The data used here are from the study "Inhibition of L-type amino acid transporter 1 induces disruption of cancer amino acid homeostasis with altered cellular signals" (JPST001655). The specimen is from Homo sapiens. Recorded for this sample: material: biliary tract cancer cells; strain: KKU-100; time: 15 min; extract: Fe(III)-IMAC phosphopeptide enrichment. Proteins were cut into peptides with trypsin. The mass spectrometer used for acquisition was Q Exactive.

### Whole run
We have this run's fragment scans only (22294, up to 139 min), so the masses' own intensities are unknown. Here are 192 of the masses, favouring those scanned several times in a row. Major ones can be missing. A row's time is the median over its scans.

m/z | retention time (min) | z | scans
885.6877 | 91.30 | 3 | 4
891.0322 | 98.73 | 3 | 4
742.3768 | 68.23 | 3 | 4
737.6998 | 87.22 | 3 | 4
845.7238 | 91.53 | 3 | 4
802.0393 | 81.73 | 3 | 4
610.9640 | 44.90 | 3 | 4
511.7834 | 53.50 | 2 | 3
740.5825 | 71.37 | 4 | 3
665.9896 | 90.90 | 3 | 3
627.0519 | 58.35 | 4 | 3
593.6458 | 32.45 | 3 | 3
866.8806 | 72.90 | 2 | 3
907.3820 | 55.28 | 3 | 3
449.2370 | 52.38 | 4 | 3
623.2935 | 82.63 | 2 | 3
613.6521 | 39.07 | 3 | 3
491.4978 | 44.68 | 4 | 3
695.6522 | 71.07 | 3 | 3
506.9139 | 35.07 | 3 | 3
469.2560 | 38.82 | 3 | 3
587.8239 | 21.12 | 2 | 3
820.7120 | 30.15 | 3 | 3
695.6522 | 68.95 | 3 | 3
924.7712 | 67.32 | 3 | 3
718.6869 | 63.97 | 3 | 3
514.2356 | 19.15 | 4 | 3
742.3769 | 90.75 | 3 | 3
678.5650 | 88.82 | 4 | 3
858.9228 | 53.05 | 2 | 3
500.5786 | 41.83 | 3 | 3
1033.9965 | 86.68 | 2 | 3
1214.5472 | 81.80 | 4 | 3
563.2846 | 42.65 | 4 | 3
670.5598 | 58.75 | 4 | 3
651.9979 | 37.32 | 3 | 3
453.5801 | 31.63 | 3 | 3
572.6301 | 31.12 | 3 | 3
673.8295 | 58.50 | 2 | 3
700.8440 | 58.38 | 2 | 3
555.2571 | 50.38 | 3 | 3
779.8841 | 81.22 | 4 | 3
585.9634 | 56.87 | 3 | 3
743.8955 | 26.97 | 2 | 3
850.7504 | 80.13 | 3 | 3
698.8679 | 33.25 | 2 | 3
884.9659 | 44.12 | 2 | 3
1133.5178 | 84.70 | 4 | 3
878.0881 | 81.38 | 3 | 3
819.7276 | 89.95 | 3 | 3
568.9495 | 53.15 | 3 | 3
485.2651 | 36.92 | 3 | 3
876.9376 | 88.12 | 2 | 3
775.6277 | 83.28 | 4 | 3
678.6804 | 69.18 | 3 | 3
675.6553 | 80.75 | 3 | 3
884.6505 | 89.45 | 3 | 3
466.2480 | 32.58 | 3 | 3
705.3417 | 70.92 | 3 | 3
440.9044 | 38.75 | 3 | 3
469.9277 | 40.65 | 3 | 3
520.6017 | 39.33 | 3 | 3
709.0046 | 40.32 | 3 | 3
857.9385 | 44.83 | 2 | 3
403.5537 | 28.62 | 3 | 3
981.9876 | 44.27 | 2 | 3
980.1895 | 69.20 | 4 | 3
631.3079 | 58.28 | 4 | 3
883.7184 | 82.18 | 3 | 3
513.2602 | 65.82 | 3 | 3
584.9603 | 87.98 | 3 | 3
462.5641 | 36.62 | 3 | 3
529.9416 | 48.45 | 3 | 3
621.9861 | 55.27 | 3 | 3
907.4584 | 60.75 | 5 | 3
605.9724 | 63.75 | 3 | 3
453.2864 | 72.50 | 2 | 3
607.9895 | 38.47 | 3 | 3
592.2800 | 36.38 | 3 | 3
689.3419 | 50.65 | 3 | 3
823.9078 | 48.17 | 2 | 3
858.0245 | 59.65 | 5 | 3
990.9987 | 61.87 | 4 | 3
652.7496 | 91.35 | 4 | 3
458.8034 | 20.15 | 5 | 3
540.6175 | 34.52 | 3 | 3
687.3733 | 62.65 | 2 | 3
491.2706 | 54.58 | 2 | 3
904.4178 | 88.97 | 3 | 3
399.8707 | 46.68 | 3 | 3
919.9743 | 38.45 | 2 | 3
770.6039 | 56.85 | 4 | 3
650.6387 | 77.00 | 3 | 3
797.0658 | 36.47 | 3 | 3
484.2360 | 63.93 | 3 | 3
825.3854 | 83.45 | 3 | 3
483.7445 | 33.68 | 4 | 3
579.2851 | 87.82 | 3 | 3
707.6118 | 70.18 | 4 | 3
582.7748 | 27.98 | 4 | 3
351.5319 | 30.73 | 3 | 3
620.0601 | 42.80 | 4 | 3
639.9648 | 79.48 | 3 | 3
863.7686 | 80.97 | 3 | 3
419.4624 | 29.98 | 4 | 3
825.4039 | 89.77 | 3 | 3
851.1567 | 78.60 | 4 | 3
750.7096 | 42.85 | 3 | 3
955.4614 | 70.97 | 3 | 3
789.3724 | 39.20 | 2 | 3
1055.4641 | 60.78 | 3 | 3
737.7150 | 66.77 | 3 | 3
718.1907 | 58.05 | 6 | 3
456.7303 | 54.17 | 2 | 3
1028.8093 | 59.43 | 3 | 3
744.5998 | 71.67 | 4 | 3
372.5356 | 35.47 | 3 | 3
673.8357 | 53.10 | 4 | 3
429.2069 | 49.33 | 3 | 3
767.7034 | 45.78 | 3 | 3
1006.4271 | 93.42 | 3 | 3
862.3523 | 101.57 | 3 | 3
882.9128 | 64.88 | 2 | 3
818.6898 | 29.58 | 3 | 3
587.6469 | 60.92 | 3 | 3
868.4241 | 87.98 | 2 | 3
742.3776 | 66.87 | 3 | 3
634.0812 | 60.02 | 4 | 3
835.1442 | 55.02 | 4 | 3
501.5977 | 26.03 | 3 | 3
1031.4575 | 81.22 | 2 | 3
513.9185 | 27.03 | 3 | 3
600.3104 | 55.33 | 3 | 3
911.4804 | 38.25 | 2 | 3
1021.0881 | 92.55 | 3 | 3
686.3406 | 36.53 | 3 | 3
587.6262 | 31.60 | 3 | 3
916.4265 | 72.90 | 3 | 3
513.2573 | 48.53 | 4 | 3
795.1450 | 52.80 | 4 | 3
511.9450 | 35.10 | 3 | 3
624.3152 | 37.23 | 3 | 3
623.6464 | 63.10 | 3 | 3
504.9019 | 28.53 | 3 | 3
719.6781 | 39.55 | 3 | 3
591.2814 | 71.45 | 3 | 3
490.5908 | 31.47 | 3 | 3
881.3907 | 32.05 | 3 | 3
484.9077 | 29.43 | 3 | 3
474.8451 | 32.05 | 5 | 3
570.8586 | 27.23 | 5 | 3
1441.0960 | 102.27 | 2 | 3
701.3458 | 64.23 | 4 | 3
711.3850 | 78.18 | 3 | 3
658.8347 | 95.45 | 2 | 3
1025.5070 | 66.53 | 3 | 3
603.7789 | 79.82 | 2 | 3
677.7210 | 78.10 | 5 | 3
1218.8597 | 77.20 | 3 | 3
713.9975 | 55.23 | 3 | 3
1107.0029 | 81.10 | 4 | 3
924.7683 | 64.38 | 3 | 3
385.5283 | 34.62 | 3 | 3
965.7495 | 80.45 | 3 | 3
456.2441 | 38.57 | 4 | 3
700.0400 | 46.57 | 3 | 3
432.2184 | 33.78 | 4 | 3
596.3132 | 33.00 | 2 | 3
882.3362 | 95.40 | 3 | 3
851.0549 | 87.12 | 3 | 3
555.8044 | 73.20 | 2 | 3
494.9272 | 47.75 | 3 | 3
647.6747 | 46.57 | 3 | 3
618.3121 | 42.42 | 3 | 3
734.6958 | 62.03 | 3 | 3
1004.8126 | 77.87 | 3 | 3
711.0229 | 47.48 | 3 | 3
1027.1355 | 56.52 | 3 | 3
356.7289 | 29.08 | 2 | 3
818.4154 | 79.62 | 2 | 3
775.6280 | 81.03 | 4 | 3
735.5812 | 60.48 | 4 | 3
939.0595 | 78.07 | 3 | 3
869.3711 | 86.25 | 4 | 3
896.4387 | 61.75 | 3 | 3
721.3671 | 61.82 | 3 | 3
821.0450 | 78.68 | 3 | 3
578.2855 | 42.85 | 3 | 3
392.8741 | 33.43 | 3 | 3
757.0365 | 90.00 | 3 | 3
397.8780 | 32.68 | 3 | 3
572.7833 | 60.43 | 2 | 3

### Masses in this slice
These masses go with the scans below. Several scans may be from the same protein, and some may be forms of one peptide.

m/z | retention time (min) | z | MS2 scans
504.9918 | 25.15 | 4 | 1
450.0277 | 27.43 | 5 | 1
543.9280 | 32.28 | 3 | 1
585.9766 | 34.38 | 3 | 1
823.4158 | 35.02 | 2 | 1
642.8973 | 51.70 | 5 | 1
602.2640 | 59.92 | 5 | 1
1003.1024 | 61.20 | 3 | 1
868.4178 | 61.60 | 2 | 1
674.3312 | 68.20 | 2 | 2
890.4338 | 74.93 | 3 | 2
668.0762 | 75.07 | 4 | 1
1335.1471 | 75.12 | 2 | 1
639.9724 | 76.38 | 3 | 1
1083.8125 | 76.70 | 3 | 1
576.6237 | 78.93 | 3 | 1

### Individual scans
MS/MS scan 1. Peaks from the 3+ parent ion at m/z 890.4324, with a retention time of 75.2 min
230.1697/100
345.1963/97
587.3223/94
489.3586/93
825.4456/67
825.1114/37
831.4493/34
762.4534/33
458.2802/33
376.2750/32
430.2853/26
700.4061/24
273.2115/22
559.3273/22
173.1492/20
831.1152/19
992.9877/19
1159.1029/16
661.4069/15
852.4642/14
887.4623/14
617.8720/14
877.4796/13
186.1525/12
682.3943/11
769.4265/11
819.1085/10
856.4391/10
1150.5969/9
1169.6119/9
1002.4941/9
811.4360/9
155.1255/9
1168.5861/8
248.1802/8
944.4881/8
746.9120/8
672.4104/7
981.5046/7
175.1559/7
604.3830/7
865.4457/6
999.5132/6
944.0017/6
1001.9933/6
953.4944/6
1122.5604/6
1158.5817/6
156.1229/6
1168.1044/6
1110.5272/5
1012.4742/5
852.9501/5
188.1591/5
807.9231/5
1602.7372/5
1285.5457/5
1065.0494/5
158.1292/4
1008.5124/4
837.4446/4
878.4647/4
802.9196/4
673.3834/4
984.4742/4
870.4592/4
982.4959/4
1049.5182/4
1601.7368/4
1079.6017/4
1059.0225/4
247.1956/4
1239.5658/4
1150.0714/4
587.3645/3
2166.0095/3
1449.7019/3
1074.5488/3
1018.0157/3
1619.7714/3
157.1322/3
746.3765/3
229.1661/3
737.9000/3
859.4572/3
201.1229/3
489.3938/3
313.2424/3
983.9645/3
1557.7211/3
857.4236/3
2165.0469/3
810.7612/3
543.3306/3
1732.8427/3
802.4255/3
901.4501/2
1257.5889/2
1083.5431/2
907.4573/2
Candidate sequences: {"(tmt)-DIEIS(ph)T(ph)EEEK(tmt)DTGDLK(tmt)": "99%"}
Peak annotations: 230.17 tag ion | 345.20 b1 | 376.28 y1 | 430.29 a2 | 458.28 b2 | 489.36 y2 | 559.33 a3 | 587.32 b3 | 587.36 y3-NH3 | 604.38 y3 | 617.87 y7++ | 661.41 y4 | 672.41 a4 | 673.38 y8-H2O++ | 682.39 y8++ | 700.41 b4 | 746.91 y9++ | 762.45 y5 | 769.43 b5-H3PO4 | 802.43 y10-H2O++ | 802.92 y10-NH3++ | 811.44 y10++ | 852.95 y11-H3PO4++ | 877.48 y6 | 992.99 y13-H3PO4++

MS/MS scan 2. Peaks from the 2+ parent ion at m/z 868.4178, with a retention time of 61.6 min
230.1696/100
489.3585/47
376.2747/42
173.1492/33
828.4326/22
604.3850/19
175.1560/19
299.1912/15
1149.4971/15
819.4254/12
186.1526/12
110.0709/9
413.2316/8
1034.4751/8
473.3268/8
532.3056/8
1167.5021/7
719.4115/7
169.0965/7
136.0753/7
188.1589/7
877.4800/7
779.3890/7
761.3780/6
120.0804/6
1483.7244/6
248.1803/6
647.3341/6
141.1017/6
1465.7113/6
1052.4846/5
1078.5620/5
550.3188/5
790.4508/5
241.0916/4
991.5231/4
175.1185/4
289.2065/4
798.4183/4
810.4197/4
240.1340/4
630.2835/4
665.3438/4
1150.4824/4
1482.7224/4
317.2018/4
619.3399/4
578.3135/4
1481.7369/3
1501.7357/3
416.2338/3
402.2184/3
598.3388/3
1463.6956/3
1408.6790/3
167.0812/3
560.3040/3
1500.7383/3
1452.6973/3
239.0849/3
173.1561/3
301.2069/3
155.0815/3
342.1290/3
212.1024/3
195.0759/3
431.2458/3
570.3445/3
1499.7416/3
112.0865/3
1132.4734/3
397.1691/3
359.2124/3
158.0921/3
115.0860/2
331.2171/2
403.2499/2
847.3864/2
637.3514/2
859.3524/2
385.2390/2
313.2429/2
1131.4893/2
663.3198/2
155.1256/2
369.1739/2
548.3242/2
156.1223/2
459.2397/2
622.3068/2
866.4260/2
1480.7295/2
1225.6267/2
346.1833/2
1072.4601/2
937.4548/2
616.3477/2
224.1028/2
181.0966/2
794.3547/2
Candidate sequences: {"(tmt)-S(ph)NFSNSADDIK(tmt)": "85%", "(tmt)-SNFS(ph)NSADDIK(tmt)": "10%"}
The peaks do not settle the modification site.
Peak annotations under the best match: 120.08 F immonium | 230.17 tag ion | 369.17 a1 | 376.27 y1 | 397.17 b1 | 413.23 b2-H3PO4 | 489.36 y2 | 560.30 b3-H3PO4 | 604.39 y3 | 630.28 a3 | 647.33 b4-H3PO4 | 719.41 y4 | 761.38 b5-H3PO4 | 790.45 y5 | 819.43 prec-H3PO4++ | 859.35 b5 | 877.48 y6 | 991.52 y7 | 1034.48 b8-H3PO4 | 1078.56 y8 | 1149.50 b9-H3PO4 | 1225.63 y9

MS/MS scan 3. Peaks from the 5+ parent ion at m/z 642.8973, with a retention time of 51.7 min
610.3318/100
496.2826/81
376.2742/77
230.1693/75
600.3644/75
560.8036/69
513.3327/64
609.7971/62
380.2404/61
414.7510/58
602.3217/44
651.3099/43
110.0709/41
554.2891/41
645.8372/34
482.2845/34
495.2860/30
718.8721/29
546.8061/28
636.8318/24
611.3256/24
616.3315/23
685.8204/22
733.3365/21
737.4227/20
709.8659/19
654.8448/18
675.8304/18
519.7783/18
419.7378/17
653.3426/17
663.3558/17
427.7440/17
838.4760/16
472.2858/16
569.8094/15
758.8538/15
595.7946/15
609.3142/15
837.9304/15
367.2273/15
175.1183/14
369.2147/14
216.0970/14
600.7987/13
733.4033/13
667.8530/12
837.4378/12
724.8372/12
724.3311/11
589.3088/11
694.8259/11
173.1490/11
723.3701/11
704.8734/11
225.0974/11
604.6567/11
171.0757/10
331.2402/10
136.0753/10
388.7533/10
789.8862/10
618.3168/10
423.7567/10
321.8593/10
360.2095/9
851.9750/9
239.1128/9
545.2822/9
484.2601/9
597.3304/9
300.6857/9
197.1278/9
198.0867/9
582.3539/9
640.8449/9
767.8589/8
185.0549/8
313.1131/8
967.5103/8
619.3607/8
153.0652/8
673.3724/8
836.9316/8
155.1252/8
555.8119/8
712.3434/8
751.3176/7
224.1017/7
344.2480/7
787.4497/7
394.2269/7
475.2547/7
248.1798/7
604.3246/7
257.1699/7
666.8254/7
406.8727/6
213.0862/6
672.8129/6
Candidate sequences: {"(tmt)-GK(tmt)DS(ph)YETSQLDDQS(ph)AETHSHK(tmt)": "95%"}
Peak annotations: 110.07 H immonium | 136.08 Y immonium | 198.09 int. SQ-H2O | 216.10 int. SQ | 225.10 int. HS | 230.17 tag ion | 239.11 int. TH | 257.17 y2++ | 300.69 y3++ | 360.21 y4-H2O++ | 369.21 y4++ | 376.27 y1 | 380.24 b3++ | 414.75 b4-H3PO4++ | 419.74 y5++ | 475.25 y6-H2O++ | 484.26 y6++ | 496.28 b5-H3PO4++ | 513.33 y2 | 519.78 y7++ | 554.29 y8-H3PO4++ | 560.80 b6-H3PO4++ | 582.35 y3-H2O | 600.36 y3 | 609.80 b6++ | 611.33 b7-H3PO4++ | 618.32 y9-H3PO4++ | 651.31 b7-H2O++ | 654.84 b8-H3PO4++ | 675.83 y10-H3PO4++ | 694.83 b8-H2O++ | 718.87 b9-H3PO4++ | 737.42 y4 | 758.85 b9-H2O++ | 767.86 b9++ | 789.89 y12-H3PO4++ | 838.48 y5 | 967.51 y6

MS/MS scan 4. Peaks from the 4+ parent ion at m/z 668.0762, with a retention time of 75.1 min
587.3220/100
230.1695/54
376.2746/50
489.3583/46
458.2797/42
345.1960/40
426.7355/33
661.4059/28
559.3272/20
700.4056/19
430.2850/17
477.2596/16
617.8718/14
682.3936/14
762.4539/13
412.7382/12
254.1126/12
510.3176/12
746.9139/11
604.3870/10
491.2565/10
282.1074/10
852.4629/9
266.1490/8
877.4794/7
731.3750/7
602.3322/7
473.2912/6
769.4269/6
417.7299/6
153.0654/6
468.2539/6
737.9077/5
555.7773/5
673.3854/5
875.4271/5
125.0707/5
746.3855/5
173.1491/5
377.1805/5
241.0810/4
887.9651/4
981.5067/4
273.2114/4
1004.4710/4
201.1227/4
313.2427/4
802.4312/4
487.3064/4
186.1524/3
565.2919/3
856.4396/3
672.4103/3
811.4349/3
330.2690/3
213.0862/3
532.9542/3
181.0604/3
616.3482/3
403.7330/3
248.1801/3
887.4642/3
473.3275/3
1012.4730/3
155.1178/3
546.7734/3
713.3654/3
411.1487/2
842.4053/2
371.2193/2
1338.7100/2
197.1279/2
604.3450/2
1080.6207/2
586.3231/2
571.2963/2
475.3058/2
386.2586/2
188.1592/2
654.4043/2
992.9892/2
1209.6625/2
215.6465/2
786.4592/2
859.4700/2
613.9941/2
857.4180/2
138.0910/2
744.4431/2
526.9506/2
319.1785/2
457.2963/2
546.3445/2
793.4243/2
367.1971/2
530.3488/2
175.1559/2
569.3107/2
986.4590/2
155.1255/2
The same neutral mass as scan 1, at another charge and at about the same time. Recurring here: that scan's y3, y4, y5, y6, y7++, y8++, y9++ and y10++.
Candidate sequences: {"(tmt)-DIEIS(ph)T(ph)EEEK(tmt)DTGDLK(tmt)": "99%"}
Peak annotations: 230.17 tag ion | 345.20 b1 | 376.27 y1 | 430.29 a2 | 458.28 b2 | 473.29 int. K(tmt)D | 487.31 int. EK(tmt) | 489.36 y2 | 559.33 a3 | 569.31 b3-H2O | 587.32 b3 | 602.33 int. EK(tmt)D | 604.39 y3 | 616.35 int. EEK(tmt) | 617.87 y7++ | 661.41 y4 | 672.41 a4 | 673.39 y8-H2O++ | 682.39 y8++ | 700.41 b4 | 731.38 int. EEK(tmt)D | 737.91 y9-H2O++ | 744.44 y5-H2O | 746.91 y9++ | 762.45 y5 | 769.43 b5-H3PO4 | 802.43 y10-H2O++ | 811.43 y10++ | 859.47 y6-H2O | 877.48 y6 | 992.99 y13-H3PO4++

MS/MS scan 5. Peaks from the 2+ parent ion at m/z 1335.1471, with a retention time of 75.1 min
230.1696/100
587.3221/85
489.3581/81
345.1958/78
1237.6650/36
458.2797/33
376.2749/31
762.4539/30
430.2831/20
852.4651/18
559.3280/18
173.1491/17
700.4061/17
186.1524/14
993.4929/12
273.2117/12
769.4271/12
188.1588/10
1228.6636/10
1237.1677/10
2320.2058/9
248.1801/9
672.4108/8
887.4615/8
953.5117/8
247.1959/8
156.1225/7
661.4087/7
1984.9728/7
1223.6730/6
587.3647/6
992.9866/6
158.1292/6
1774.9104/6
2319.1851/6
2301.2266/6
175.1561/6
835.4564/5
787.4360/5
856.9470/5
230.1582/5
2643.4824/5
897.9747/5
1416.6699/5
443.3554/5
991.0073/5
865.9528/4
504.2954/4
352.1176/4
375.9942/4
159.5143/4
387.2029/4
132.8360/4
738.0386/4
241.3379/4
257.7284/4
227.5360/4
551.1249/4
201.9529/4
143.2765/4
The same neutral mass as scan 4, in a different charge state and at about the same time. The peaks in common include scan 4's b1, b2, b3, b4, y1, y2, y4 and y5.
Candidate sequences: {"(tmt)-DIEIS(ph)T(ph)EEEK(tmt)DTGDLK(tmt)": "90%", "(tmt)-DIEIST(ph)EEEK(tmt)DT(ph)GDLK(tmt)": "10%"}
The peaks do not settle the modification site.
Peak annotations under the best match: 230.17 tag ion | 345.20 b1 | 376.27 y1 | 430.28 a2 | 458.28 b2 | 489.36 y2 | 559.33 a3 | 587.32 b3 | 587.36 y3-NH3 | 661.41 y4 | 672.41 a4 | 700.41 b4 | 762.45 y5 | 769.43 b5-H3PO4 | 992.99 y13-H3PO4++ | 993.49 y13-H3PO4++ iso1 | 1984.97 y13-H3PO4

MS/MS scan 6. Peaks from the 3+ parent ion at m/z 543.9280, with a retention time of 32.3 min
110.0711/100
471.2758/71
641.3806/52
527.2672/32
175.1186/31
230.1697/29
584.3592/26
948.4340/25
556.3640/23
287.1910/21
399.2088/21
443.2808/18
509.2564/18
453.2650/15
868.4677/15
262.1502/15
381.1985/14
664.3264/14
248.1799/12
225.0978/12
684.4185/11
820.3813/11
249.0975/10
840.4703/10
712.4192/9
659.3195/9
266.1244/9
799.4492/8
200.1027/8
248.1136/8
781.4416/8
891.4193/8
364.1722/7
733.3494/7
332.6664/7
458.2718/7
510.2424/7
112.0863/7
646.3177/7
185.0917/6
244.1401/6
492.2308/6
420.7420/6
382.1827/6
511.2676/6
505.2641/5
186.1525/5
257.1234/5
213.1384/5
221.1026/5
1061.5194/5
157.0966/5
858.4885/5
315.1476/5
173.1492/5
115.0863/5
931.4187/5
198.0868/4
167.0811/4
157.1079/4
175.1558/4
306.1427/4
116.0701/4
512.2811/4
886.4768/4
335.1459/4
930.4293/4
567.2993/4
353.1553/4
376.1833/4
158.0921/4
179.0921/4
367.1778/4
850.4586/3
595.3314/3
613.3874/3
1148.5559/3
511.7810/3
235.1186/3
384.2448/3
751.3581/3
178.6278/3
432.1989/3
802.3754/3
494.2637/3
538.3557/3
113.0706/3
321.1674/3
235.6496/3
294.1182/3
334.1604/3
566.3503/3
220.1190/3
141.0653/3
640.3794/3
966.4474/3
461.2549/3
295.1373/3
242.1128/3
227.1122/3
Candidate sequences: {"(tmt)-GPSLGASS(ph)HQHSR": "55%", "(tmt)-GPSLGAS(ph)SHQHSR": "45%"}
The peaks do not settle the modification site.
Peak annotations under the best match: 110.07 H immonium | 112.09 R-NH3 immonium | 157.10 int. PS-CO | 157.11 y1-H2O | 158.09 y1-NH3 | 167.08 int. PS-H2O | 175.12 y1 | 185.09 int. PS | 225.10 int. HS | 230.17 tag ion | 244.14 y2-H2O | 262.15 y2 | 266.12 int. HQ | 287.19 b1 | 332.67 y5++ | 335.15 int. QHS-H2O | 353.16 int. QHS | 367.18 y6-H3PO4++ | 381.20 y3-H2O | 382.18 y3-NH3 | 384.24 b2 | 399.21 y3 | 443.28 a3 | 453.27 b3-H2O | 471.28 b3 | 509.26 y4-H2O | 510.24 y4-NH3 | 511.27 prec-H3PO4+++ | 527.27 y4 | 556.36 a4 | 566.35 b4-H2O | 567.30 b10-H3PO4++ | 584.36 b4 | 613.39 a5 | 641.38 b5 | 646.32 y5-H2O | 664.33 y5 | 684.42 a6 | 712.42 b6 | 733.35 y6-H3PO4 | 781.44 b7-H2O | 799.45 b7 | 820.38 y7-H3PO4 | 868.47 b8-H3PO4 | 891.42 y8-H3PO4 | 948.43 b8-H2O | 966.45 b8 | 1061.52 y10-H3PO4 | 1148.56 y11-H3PO4

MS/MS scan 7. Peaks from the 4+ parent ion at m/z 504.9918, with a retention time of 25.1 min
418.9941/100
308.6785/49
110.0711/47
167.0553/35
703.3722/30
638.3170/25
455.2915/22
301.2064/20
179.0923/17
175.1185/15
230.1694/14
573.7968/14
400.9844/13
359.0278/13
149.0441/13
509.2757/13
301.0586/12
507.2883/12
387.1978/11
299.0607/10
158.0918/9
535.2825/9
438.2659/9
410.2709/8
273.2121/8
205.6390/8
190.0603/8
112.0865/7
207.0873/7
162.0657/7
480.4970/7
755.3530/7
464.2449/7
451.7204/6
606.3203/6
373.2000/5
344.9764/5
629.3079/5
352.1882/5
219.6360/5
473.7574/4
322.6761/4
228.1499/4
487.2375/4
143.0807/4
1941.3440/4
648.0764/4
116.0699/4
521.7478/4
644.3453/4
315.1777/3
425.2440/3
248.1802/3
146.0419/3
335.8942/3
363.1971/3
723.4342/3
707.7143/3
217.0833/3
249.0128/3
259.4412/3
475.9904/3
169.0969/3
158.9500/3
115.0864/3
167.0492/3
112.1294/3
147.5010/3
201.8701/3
Candidate sequences: {"(tmt)-AHS(ph)HEEASRPAATSTR": "99%"}
Peak annotations: 110.07 H immonium | 112.09 R-NH3 immonium | 115.09 int. AA-CO | 143.08 int. AA | 158.09 y1-NH3 | 169.10 int. PA | 175.12 y1 | 219.64 b2++ | 230.17 tag ion | 273.21 a1 | 301.21 b1 | 315.18 int. ASR | 322.68 b4-H3PO4++ | 352.19 y7++ | 363.20 y3 | 387.20 b5-H3PO4++ | 410.27 a2 | 438.27 b2 | 451.72 b6-H3PO4++ | 464.24 y4 | 473.76 y9++ | 480.50 prec-H3PO4++++ | 487.24 b7-H3PO4++ | 507.29 b3-H3PO4 | 509.28 y10++ | 535.28 y5 | 573.80 y11++ | 606.32 y6 | 629.31 y12-H2O++ | 638.32 y12++ | 644.35 b4-H3PO4 | 703.37 y7

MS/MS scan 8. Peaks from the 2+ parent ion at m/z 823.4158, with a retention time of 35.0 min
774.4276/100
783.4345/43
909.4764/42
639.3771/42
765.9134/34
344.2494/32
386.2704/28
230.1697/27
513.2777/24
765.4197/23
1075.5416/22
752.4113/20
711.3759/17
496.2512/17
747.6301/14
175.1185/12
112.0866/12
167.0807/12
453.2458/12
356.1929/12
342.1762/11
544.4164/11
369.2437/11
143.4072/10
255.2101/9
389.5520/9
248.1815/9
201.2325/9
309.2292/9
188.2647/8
Candidate sequences: {"(tmt)-RSPS(ph)PTPTPGPSR": "95%"}
Peak annotations: 112.09 R-NH3 immonium | 175.12 y1 | 230.17 tag ion | 342.18 y3-NH3 | 356.19 y7++ | 386.27 b1 | 496.25 y5-NH3 | 513.28 y5 | 639.38 b4-H3PO4 | 711.38 y7 | 774.43 prec-H3PO4++ | 909.48 y9 | 1075.54 y11-H3PO4

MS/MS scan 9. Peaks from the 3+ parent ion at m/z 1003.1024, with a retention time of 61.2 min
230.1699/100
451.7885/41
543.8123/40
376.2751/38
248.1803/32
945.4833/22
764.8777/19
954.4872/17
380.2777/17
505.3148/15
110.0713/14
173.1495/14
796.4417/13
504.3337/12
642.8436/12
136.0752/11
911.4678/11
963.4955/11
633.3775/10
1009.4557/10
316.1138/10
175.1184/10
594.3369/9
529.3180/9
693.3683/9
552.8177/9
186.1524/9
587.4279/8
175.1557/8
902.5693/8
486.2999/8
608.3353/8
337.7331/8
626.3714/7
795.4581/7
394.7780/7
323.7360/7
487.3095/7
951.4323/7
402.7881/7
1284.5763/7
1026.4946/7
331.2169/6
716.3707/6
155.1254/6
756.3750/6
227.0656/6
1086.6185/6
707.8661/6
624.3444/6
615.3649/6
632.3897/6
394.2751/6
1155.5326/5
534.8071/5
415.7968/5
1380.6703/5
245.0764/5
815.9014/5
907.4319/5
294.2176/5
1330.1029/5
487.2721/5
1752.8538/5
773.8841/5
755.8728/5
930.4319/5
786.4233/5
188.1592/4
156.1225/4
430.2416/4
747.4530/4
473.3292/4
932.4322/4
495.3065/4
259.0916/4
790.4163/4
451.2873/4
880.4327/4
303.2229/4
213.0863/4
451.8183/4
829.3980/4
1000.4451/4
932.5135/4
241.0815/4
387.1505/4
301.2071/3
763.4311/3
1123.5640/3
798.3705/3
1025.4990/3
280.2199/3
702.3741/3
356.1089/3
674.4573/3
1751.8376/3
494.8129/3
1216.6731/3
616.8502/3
Candidate sequences: {"(tmt)-K(tmt)SLDS(ph)DESEDEEDDY(ph)QQK(tmt)": "55%", "(tmt)-K(tmt)SLDS(ph)DES(ph)EDEEDDYQQK(tmt)": "45%"}
The peaks do not settle the modification site.
Peak annotations under the best match: 136.08 Y immonium | 230.17 tag ion | 294.22 b1++ | 337.73 b2++ | 376.28 y1 | 394.28 b3++ | 451.79 b4++ | 486.30 b5-H3PO4++ | 487.31 y2-NH3 | 504.33 y2 | 543.81 b6-H3PO4++ | 587.43 b1 | 608.34 b7-H3PO4++ | 615.36 y3-NH3 | 632.39 y3 | 674.46 b2 | 716.37 b9-H3PO4++ | 773.88 b10-H3PO4++ | 902.57 b4 | 1086.62 b6-H3PO4

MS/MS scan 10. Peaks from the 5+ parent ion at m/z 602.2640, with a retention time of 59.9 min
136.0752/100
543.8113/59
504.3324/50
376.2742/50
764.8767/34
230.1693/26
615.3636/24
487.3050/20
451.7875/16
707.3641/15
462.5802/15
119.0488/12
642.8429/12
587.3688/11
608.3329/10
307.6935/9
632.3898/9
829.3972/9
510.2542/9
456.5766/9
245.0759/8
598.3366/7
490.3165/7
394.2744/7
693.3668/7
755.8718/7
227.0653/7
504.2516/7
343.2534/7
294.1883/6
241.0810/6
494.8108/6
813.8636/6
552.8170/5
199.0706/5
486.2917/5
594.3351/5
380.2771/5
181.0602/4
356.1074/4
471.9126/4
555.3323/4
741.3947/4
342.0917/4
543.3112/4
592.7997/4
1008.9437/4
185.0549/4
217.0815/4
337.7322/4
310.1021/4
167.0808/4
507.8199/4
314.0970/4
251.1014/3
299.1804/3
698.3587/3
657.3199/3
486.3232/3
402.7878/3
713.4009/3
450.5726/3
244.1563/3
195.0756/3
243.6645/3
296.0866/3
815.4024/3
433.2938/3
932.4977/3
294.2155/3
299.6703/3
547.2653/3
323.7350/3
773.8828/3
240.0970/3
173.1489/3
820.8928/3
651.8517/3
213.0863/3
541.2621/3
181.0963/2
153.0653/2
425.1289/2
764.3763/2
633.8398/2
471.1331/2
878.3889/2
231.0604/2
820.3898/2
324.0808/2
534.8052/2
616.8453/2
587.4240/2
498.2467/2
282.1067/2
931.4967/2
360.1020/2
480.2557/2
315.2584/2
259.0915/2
Candidate sequences: {"(tmt)-K(tmt)SLDS(ph)DES(ph)EDEEDDYQQK(tmt)": "55%", "(tmt)-K(tmt)SLDS(ph)DESEDEEDDY(ph)QQK(tmt)": "45%"}
The peaks do not settle the modification site.
Peak annotations under the best match: 136.08 Y immonium | 217.08 int. DE-CO | 227.07 int. DE-H2O | 230.17 tag ion | 231.06 int. DD | 241.08 int. EE-H2O | 244.16 y2-NH3++ | 245.08 int. DE | 259.09 int. EE | 294.22 b1++ | 337.73 b2++ | 342.09 int. EDD-H2O | 360.10 int. EDD | 376.27 y1 | 394.27 b3++ | 451.79 b4++ | 486.32 y2-H2O | 487.31 y2-NH3 | 504.25 y6-H2O++ | 504.33 y2 | 543.81 b6-H3PO4++ | 587.42 b1 | 592.80 b6++ | 608.33 b7-H3PO4++ | 615.36 y3-NH3 | 632.39 y3 | 657.32 b7++ | 813.86 b10-H3PO4++ | 878.39 b11-H3PO4++

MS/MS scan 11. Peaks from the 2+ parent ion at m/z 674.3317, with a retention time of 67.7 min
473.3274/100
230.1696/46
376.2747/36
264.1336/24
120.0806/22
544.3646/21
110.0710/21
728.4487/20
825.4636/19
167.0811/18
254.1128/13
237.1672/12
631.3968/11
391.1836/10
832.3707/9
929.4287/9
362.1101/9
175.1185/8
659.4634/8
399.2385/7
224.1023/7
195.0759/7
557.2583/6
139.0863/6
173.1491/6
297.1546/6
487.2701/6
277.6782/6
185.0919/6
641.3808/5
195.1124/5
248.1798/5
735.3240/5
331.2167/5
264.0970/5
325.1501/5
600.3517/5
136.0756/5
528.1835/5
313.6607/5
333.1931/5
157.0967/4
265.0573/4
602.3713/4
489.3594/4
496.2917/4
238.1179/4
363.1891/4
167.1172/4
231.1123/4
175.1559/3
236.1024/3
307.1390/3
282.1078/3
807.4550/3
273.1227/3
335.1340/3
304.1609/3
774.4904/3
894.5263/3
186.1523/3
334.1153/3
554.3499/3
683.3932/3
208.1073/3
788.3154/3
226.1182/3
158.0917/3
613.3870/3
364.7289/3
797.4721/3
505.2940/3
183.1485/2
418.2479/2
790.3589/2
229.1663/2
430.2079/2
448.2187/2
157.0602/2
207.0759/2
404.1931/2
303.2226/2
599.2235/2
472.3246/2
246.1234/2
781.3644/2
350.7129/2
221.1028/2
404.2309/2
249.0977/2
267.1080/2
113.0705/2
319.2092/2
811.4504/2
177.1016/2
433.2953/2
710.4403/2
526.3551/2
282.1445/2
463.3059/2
Candidate sequences: {"(ac)-NPNC(cam)ARC(cam)GK(tmt)": "30%"}
Peak annotations: 157.06 b1 | 226.12 a2 | 230.17 tag ion | 236.10 b2-H2O | 254.11 b2 | 376.27 y1 | 433.30 y2 | 528.18 b4 | 599.22 b5

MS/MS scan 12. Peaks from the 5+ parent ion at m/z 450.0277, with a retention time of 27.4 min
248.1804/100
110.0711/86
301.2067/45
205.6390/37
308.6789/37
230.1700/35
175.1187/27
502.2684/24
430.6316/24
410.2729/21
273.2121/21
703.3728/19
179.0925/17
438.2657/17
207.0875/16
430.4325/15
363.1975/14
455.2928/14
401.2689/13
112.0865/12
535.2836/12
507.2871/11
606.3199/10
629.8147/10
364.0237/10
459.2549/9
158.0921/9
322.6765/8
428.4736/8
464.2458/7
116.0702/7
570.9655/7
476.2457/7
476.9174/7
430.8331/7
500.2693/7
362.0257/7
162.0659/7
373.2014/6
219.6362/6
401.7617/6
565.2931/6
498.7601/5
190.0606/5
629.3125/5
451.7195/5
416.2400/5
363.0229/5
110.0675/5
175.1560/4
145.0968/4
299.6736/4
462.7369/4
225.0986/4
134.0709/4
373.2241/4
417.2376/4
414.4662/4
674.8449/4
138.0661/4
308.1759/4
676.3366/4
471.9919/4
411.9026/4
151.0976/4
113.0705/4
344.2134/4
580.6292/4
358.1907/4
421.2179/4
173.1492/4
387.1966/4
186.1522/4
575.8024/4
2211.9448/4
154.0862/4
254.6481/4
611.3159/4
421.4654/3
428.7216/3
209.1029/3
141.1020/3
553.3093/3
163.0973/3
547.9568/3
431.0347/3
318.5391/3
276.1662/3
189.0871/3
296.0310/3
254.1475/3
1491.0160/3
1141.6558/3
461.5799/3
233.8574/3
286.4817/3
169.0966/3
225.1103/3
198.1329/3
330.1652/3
Candidate sequences: {"(tmt)-ARAHSHEEAS(ph)RPAATSTR isolated at M+2": "85%", "(tmt)-ARAHS(ph)HEEASRPAATSTR isolated at M+2": "10%"}
The peaks do not settle the modification site.
Peak annotations under the best match: 110.07 H immonium | 112.09 R-NH3 immonium | 158.09 y1-NH3 | 175.12 y1 | 230.17 tag ion | 273.21 a1 | 276.17 y2 | 301.21 b1 | 363.20 y3 | 464.25 y4 | 500.27 y10-H3PO4++ | 535.28 y5 | 565.29 b8-H2O++ | 606.32 y6 | 629.31 y12-H3PO4++ | 629.81 y12-H3PO4++ iso1 | 703.37 y7

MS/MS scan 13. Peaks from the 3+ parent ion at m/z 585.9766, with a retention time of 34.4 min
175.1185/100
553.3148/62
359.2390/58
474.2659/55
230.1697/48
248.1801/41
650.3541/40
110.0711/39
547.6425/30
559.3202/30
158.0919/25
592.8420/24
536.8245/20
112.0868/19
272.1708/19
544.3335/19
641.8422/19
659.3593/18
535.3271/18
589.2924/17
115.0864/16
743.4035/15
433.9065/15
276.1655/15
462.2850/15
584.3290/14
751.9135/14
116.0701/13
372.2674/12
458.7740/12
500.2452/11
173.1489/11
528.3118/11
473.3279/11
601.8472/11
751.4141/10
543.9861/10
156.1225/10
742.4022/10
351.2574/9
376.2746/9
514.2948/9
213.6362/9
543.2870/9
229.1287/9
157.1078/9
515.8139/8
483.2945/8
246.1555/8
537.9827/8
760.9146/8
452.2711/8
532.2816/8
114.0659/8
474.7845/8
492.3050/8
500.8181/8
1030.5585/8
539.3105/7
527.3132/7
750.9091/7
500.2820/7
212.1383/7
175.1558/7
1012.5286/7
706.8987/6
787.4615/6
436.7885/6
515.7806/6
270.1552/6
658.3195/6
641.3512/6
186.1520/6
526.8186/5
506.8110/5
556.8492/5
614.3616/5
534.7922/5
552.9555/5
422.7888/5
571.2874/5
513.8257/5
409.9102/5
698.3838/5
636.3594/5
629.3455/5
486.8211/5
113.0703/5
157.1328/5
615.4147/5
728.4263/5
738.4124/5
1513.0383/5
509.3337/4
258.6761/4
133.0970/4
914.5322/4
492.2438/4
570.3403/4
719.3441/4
Candidate sequences: {"(tmt)-K(tmt)REQS(ph)N(deam)DIAR": "90%"}
Peak annotations: 112.09 R-NH3 immonium | 157.11 y1-H2O | 158.09 y1-NH3 | 175.12 y1 | 229.13 y2-NH3 | 230.17 tag ion | 246.16 y2 | 359.24 y3 | 372.27 b2++ | 436.79 b3++ | 474.27 y4 | 492.31 b4-NH3++ | 500.82 b4++ | 535.33 b5-H3PO4++ | 553.31 prec-H3PO4+++ | 571.29 y5-H2O | 589.29 y5 | 592.84 b6-H3PO4++ | 650.35 b7-H3PO4++ | 658.32 y6-H3PO4 | 706.90 b8-H3PO4++

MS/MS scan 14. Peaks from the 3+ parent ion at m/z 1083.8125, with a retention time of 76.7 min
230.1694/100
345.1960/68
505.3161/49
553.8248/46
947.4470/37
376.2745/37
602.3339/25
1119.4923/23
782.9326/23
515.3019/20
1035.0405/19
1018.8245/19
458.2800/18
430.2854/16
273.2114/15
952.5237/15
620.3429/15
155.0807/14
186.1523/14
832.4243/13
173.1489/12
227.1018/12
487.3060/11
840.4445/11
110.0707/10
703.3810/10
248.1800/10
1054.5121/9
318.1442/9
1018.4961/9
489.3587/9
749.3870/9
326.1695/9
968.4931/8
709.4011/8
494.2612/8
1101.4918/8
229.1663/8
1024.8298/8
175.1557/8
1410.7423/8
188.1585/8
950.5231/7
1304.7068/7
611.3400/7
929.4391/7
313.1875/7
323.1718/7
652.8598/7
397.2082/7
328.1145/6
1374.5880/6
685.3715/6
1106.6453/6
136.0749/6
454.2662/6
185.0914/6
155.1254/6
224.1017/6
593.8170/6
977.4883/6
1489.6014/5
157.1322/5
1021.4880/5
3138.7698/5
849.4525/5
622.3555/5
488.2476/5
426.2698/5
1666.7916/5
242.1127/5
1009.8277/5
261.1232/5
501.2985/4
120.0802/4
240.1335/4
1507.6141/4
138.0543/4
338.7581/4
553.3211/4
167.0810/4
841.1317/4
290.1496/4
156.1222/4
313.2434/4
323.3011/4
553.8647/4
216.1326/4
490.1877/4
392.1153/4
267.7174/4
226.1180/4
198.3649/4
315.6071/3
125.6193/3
Candidate sequences: {"(tmt)-DLGSTEDGDGT(ph)DDFLT(ph)DK(tmt)EDEK(tmt)": "99%"}
Peak annotations: 120.08 F immonium | 230.17 tag ion | 345.20 b1 | 376.27 y1 | 430.29 a2 | 458.28 b2 | 487.31 a3 | 505.32 y2 | 515.30 b3 | 553.82 y5++ | 602.33 b4 | 611.34 y6++ | 620.34 y3 | 652.86 y7-H3PO4++ | 685.37 b5-H2O | 703.38 b5 | 709.40 y8-H3PO4++ | 749.39 y4 | 782.93 y9-H3PO4++ | 832.42 b6 | 840.44 y10-H3PO4++ | 929.44 b7-H2O | 947.45 b7 | 1101.49 b9-H2O | 1106.65 y5 | 1119.49 b9 | 1304.71 y7-H3PO4 | 1374.59 b12-H3PO4 | 1489.60 b13-H3PO4

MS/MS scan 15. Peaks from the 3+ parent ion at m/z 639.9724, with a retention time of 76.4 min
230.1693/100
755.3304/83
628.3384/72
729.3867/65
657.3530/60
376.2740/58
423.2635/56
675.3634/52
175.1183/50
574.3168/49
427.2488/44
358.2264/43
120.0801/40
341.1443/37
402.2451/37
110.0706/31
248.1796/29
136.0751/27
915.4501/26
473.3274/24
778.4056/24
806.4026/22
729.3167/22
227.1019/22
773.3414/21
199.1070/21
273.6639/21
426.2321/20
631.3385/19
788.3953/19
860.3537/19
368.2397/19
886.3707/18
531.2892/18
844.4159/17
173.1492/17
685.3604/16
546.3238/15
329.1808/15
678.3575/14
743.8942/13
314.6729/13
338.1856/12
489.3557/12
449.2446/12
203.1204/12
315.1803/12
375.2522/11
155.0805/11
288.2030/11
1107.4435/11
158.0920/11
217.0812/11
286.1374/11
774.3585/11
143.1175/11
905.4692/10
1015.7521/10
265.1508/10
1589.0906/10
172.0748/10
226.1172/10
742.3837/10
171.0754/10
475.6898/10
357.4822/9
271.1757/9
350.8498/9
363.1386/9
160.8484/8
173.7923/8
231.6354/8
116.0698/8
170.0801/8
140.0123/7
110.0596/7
Candidate sequences: {"(tmt)-QS(ph)FTMVADTPENLR": "99%"}
Peak annotations: 120.08 F immonium | 158.09 y1-NH3 | 175.12 y1 | 199.11 int. TP | 217.08 int. DT | 227.10 int. PE | 230.17 tag ion | 271.18 y2-NH3 | 286.14 int. VAD | 288.20 y2 | 314.67 y5++ | 341.14 int. PEN | 358.23 b1 | 402.25 y3 | 427.25 b2-H3PO4 | 531.29 y4 | 574.32 b3-H3PO4 | 628.34 y5 | 675.36 b4-H3PO4 | 729.39 y6 | 755.33 b4-H2O | 773.34 b4 | 806.40 b5-H3PO4 | 844.42 y7 | 886.37 b5-H2O | 905.47 b6-H3PO4 | 915.45 y8

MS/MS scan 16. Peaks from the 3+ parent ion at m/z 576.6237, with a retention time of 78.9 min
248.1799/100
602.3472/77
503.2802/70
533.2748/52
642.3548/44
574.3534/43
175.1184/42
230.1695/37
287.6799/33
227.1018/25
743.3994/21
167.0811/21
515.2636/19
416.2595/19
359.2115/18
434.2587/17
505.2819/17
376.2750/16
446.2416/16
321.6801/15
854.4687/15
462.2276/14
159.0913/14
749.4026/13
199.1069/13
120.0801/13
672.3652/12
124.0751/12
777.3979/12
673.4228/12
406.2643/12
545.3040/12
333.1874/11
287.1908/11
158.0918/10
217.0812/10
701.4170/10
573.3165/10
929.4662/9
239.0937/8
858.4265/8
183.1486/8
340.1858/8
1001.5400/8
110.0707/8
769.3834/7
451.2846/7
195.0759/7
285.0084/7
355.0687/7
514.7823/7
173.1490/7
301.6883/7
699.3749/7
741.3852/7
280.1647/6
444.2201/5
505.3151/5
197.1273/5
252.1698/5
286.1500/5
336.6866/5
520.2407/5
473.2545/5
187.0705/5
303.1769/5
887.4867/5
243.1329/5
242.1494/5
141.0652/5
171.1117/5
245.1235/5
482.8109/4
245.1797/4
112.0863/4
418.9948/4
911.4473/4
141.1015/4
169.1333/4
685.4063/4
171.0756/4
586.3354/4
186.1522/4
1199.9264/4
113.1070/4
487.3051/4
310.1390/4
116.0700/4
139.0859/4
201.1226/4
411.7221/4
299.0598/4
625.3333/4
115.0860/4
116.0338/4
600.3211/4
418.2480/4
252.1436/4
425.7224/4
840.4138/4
Candidate sequences: {"(tmt)-GFS(ph)VVADTPELQR": "99%"}
Peak annotations: 112.09 R-NH3 immonium | 120.08 F immonium | 158.09 y1-NH3 | 175.12 y1 | 230.17 tag ion | 286.15 y2-NH3 | 287.19 b1 | 303.18 y2 | 321.68 y5++ | 340.19 int. PEL | 406.26 a2 | 416.26 y3 | 434.26 b2 | 503.28 b3-H3PO4 | 545.30 y4 | 602.35 b4-H3PO4 | 625.33 y5-NH3 | 642.35 y5 | 701.42 b5-H3PO4 | 743.40 y6 | 840.41 y7-H2O | 858.43 y7 | 887.49 b7-H3PO4 | 911.45 y8-H2O | 929.47 y8

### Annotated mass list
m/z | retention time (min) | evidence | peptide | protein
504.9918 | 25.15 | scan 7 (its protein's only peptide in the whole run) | (tmt)-AHS(ph)HEEASRPAATSTR | SIPA1 (rests on one peptide)
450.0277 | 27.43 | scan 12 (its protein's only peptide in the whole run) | (tmt)-ARAHSHEEAS(ph)RPAATSTR isolated at M+2 (site uncertain) | SIPA1 (rests on one peptide)
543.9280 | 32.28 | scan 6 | (tmt)-GPSLGASS(ph)HQHSR (site uncertain) | CENPA
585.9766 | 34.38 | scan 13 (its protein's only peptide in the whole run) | (tmt)-K(tmt)REQS(ph)N(deam)DIAR | CBX5 (rests on one peptide)
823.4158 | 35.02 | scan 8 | (tmt)-RSPS(ph)PTPTPGPSR | CENPA
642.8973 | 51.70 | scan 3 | (tmt)-GK(tmt)DS(ph)YETSQLDDQS(ph)AETHSHK(tmt) | SPP1
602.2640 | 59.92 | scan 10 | (tmt)-K(tmt)SLDS(ph)DES(ph)EDEEDDYQQK(tmt) (site uncertain) | PDAP1
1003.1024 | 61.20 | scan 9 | (tmt)-K(tmt)SLDS(ph)DESEDEEDDY(ph)QQK(tmt) (site uncertain) | PDAP1
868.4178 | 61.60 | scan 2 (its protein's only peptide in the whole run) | (tmt)-S(ph)NFSNSADDIK(tmt) (site uncertain) | CBX5 (rests on one peptide)
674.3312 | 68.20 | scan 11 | (ac)-NPNC(cam)ARC(cam)GK(tmt) (only a guess) | LASP1, if the peptide is right
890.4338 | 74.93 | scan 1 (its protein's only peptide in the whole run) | (tmt)-DIEIS(ph)T(ph)EEEK(tmt)DTGDLK(tmt) | LARP7 (rests on one peptide)
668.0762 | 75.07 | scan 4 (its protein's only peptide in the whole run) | (tmt)-DIEIS(ph)T(ph)EEEK(tmt)DTGDLK(tmt) | LARP7 (rests on one peptide)
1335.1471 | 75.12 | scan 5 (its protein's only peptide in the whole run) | (tmt)-DIEIS(ph)T(ph)EEEK(tmt)DTGDLK(tmt) (site uncertain) | LARP7 (rests on one peptide)
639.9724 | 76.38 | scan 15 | (tmt)-QS(ph)FTMVADTPENLR | LASP1
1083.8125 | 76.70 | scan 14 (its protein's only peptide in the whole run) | (tmt)-DLGSTEDGDGT(ph)DDFLT(ph)DK(tmt)EDEK(tmt) | SURF2 (rests on one peptide)
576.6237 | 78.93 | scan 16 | (tmt)-GFS(ph)VVADTPELQR | LASP1

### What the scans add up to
- Scans 2 and 13: 2 peptides of Chromobox protein homolog 5 (CBX5, P45973). These scans cover residues 92-102 and 106-115 of its 191 residues.
- Scans 6 and 8: 2 peptides of Histone H3-like centromeric protein A (CENPA, P49450). These scans cover residues 16-28 and 30-42 of its 140 residues.
- Scans 7 and 12: 2 peptides of Signal-induced proliferation-associated protein 1 (SIPA1, Q96FS4). These scans cover residues 70-87 of its 1042 residues.
- Scans 15 and 16: 2 peptides of LIM and SH3 domain protein 1 (LASP1, Q14847). These scans cover residues 60-73 and 97-109 of its 261 residues. Scan 11 may belong here too.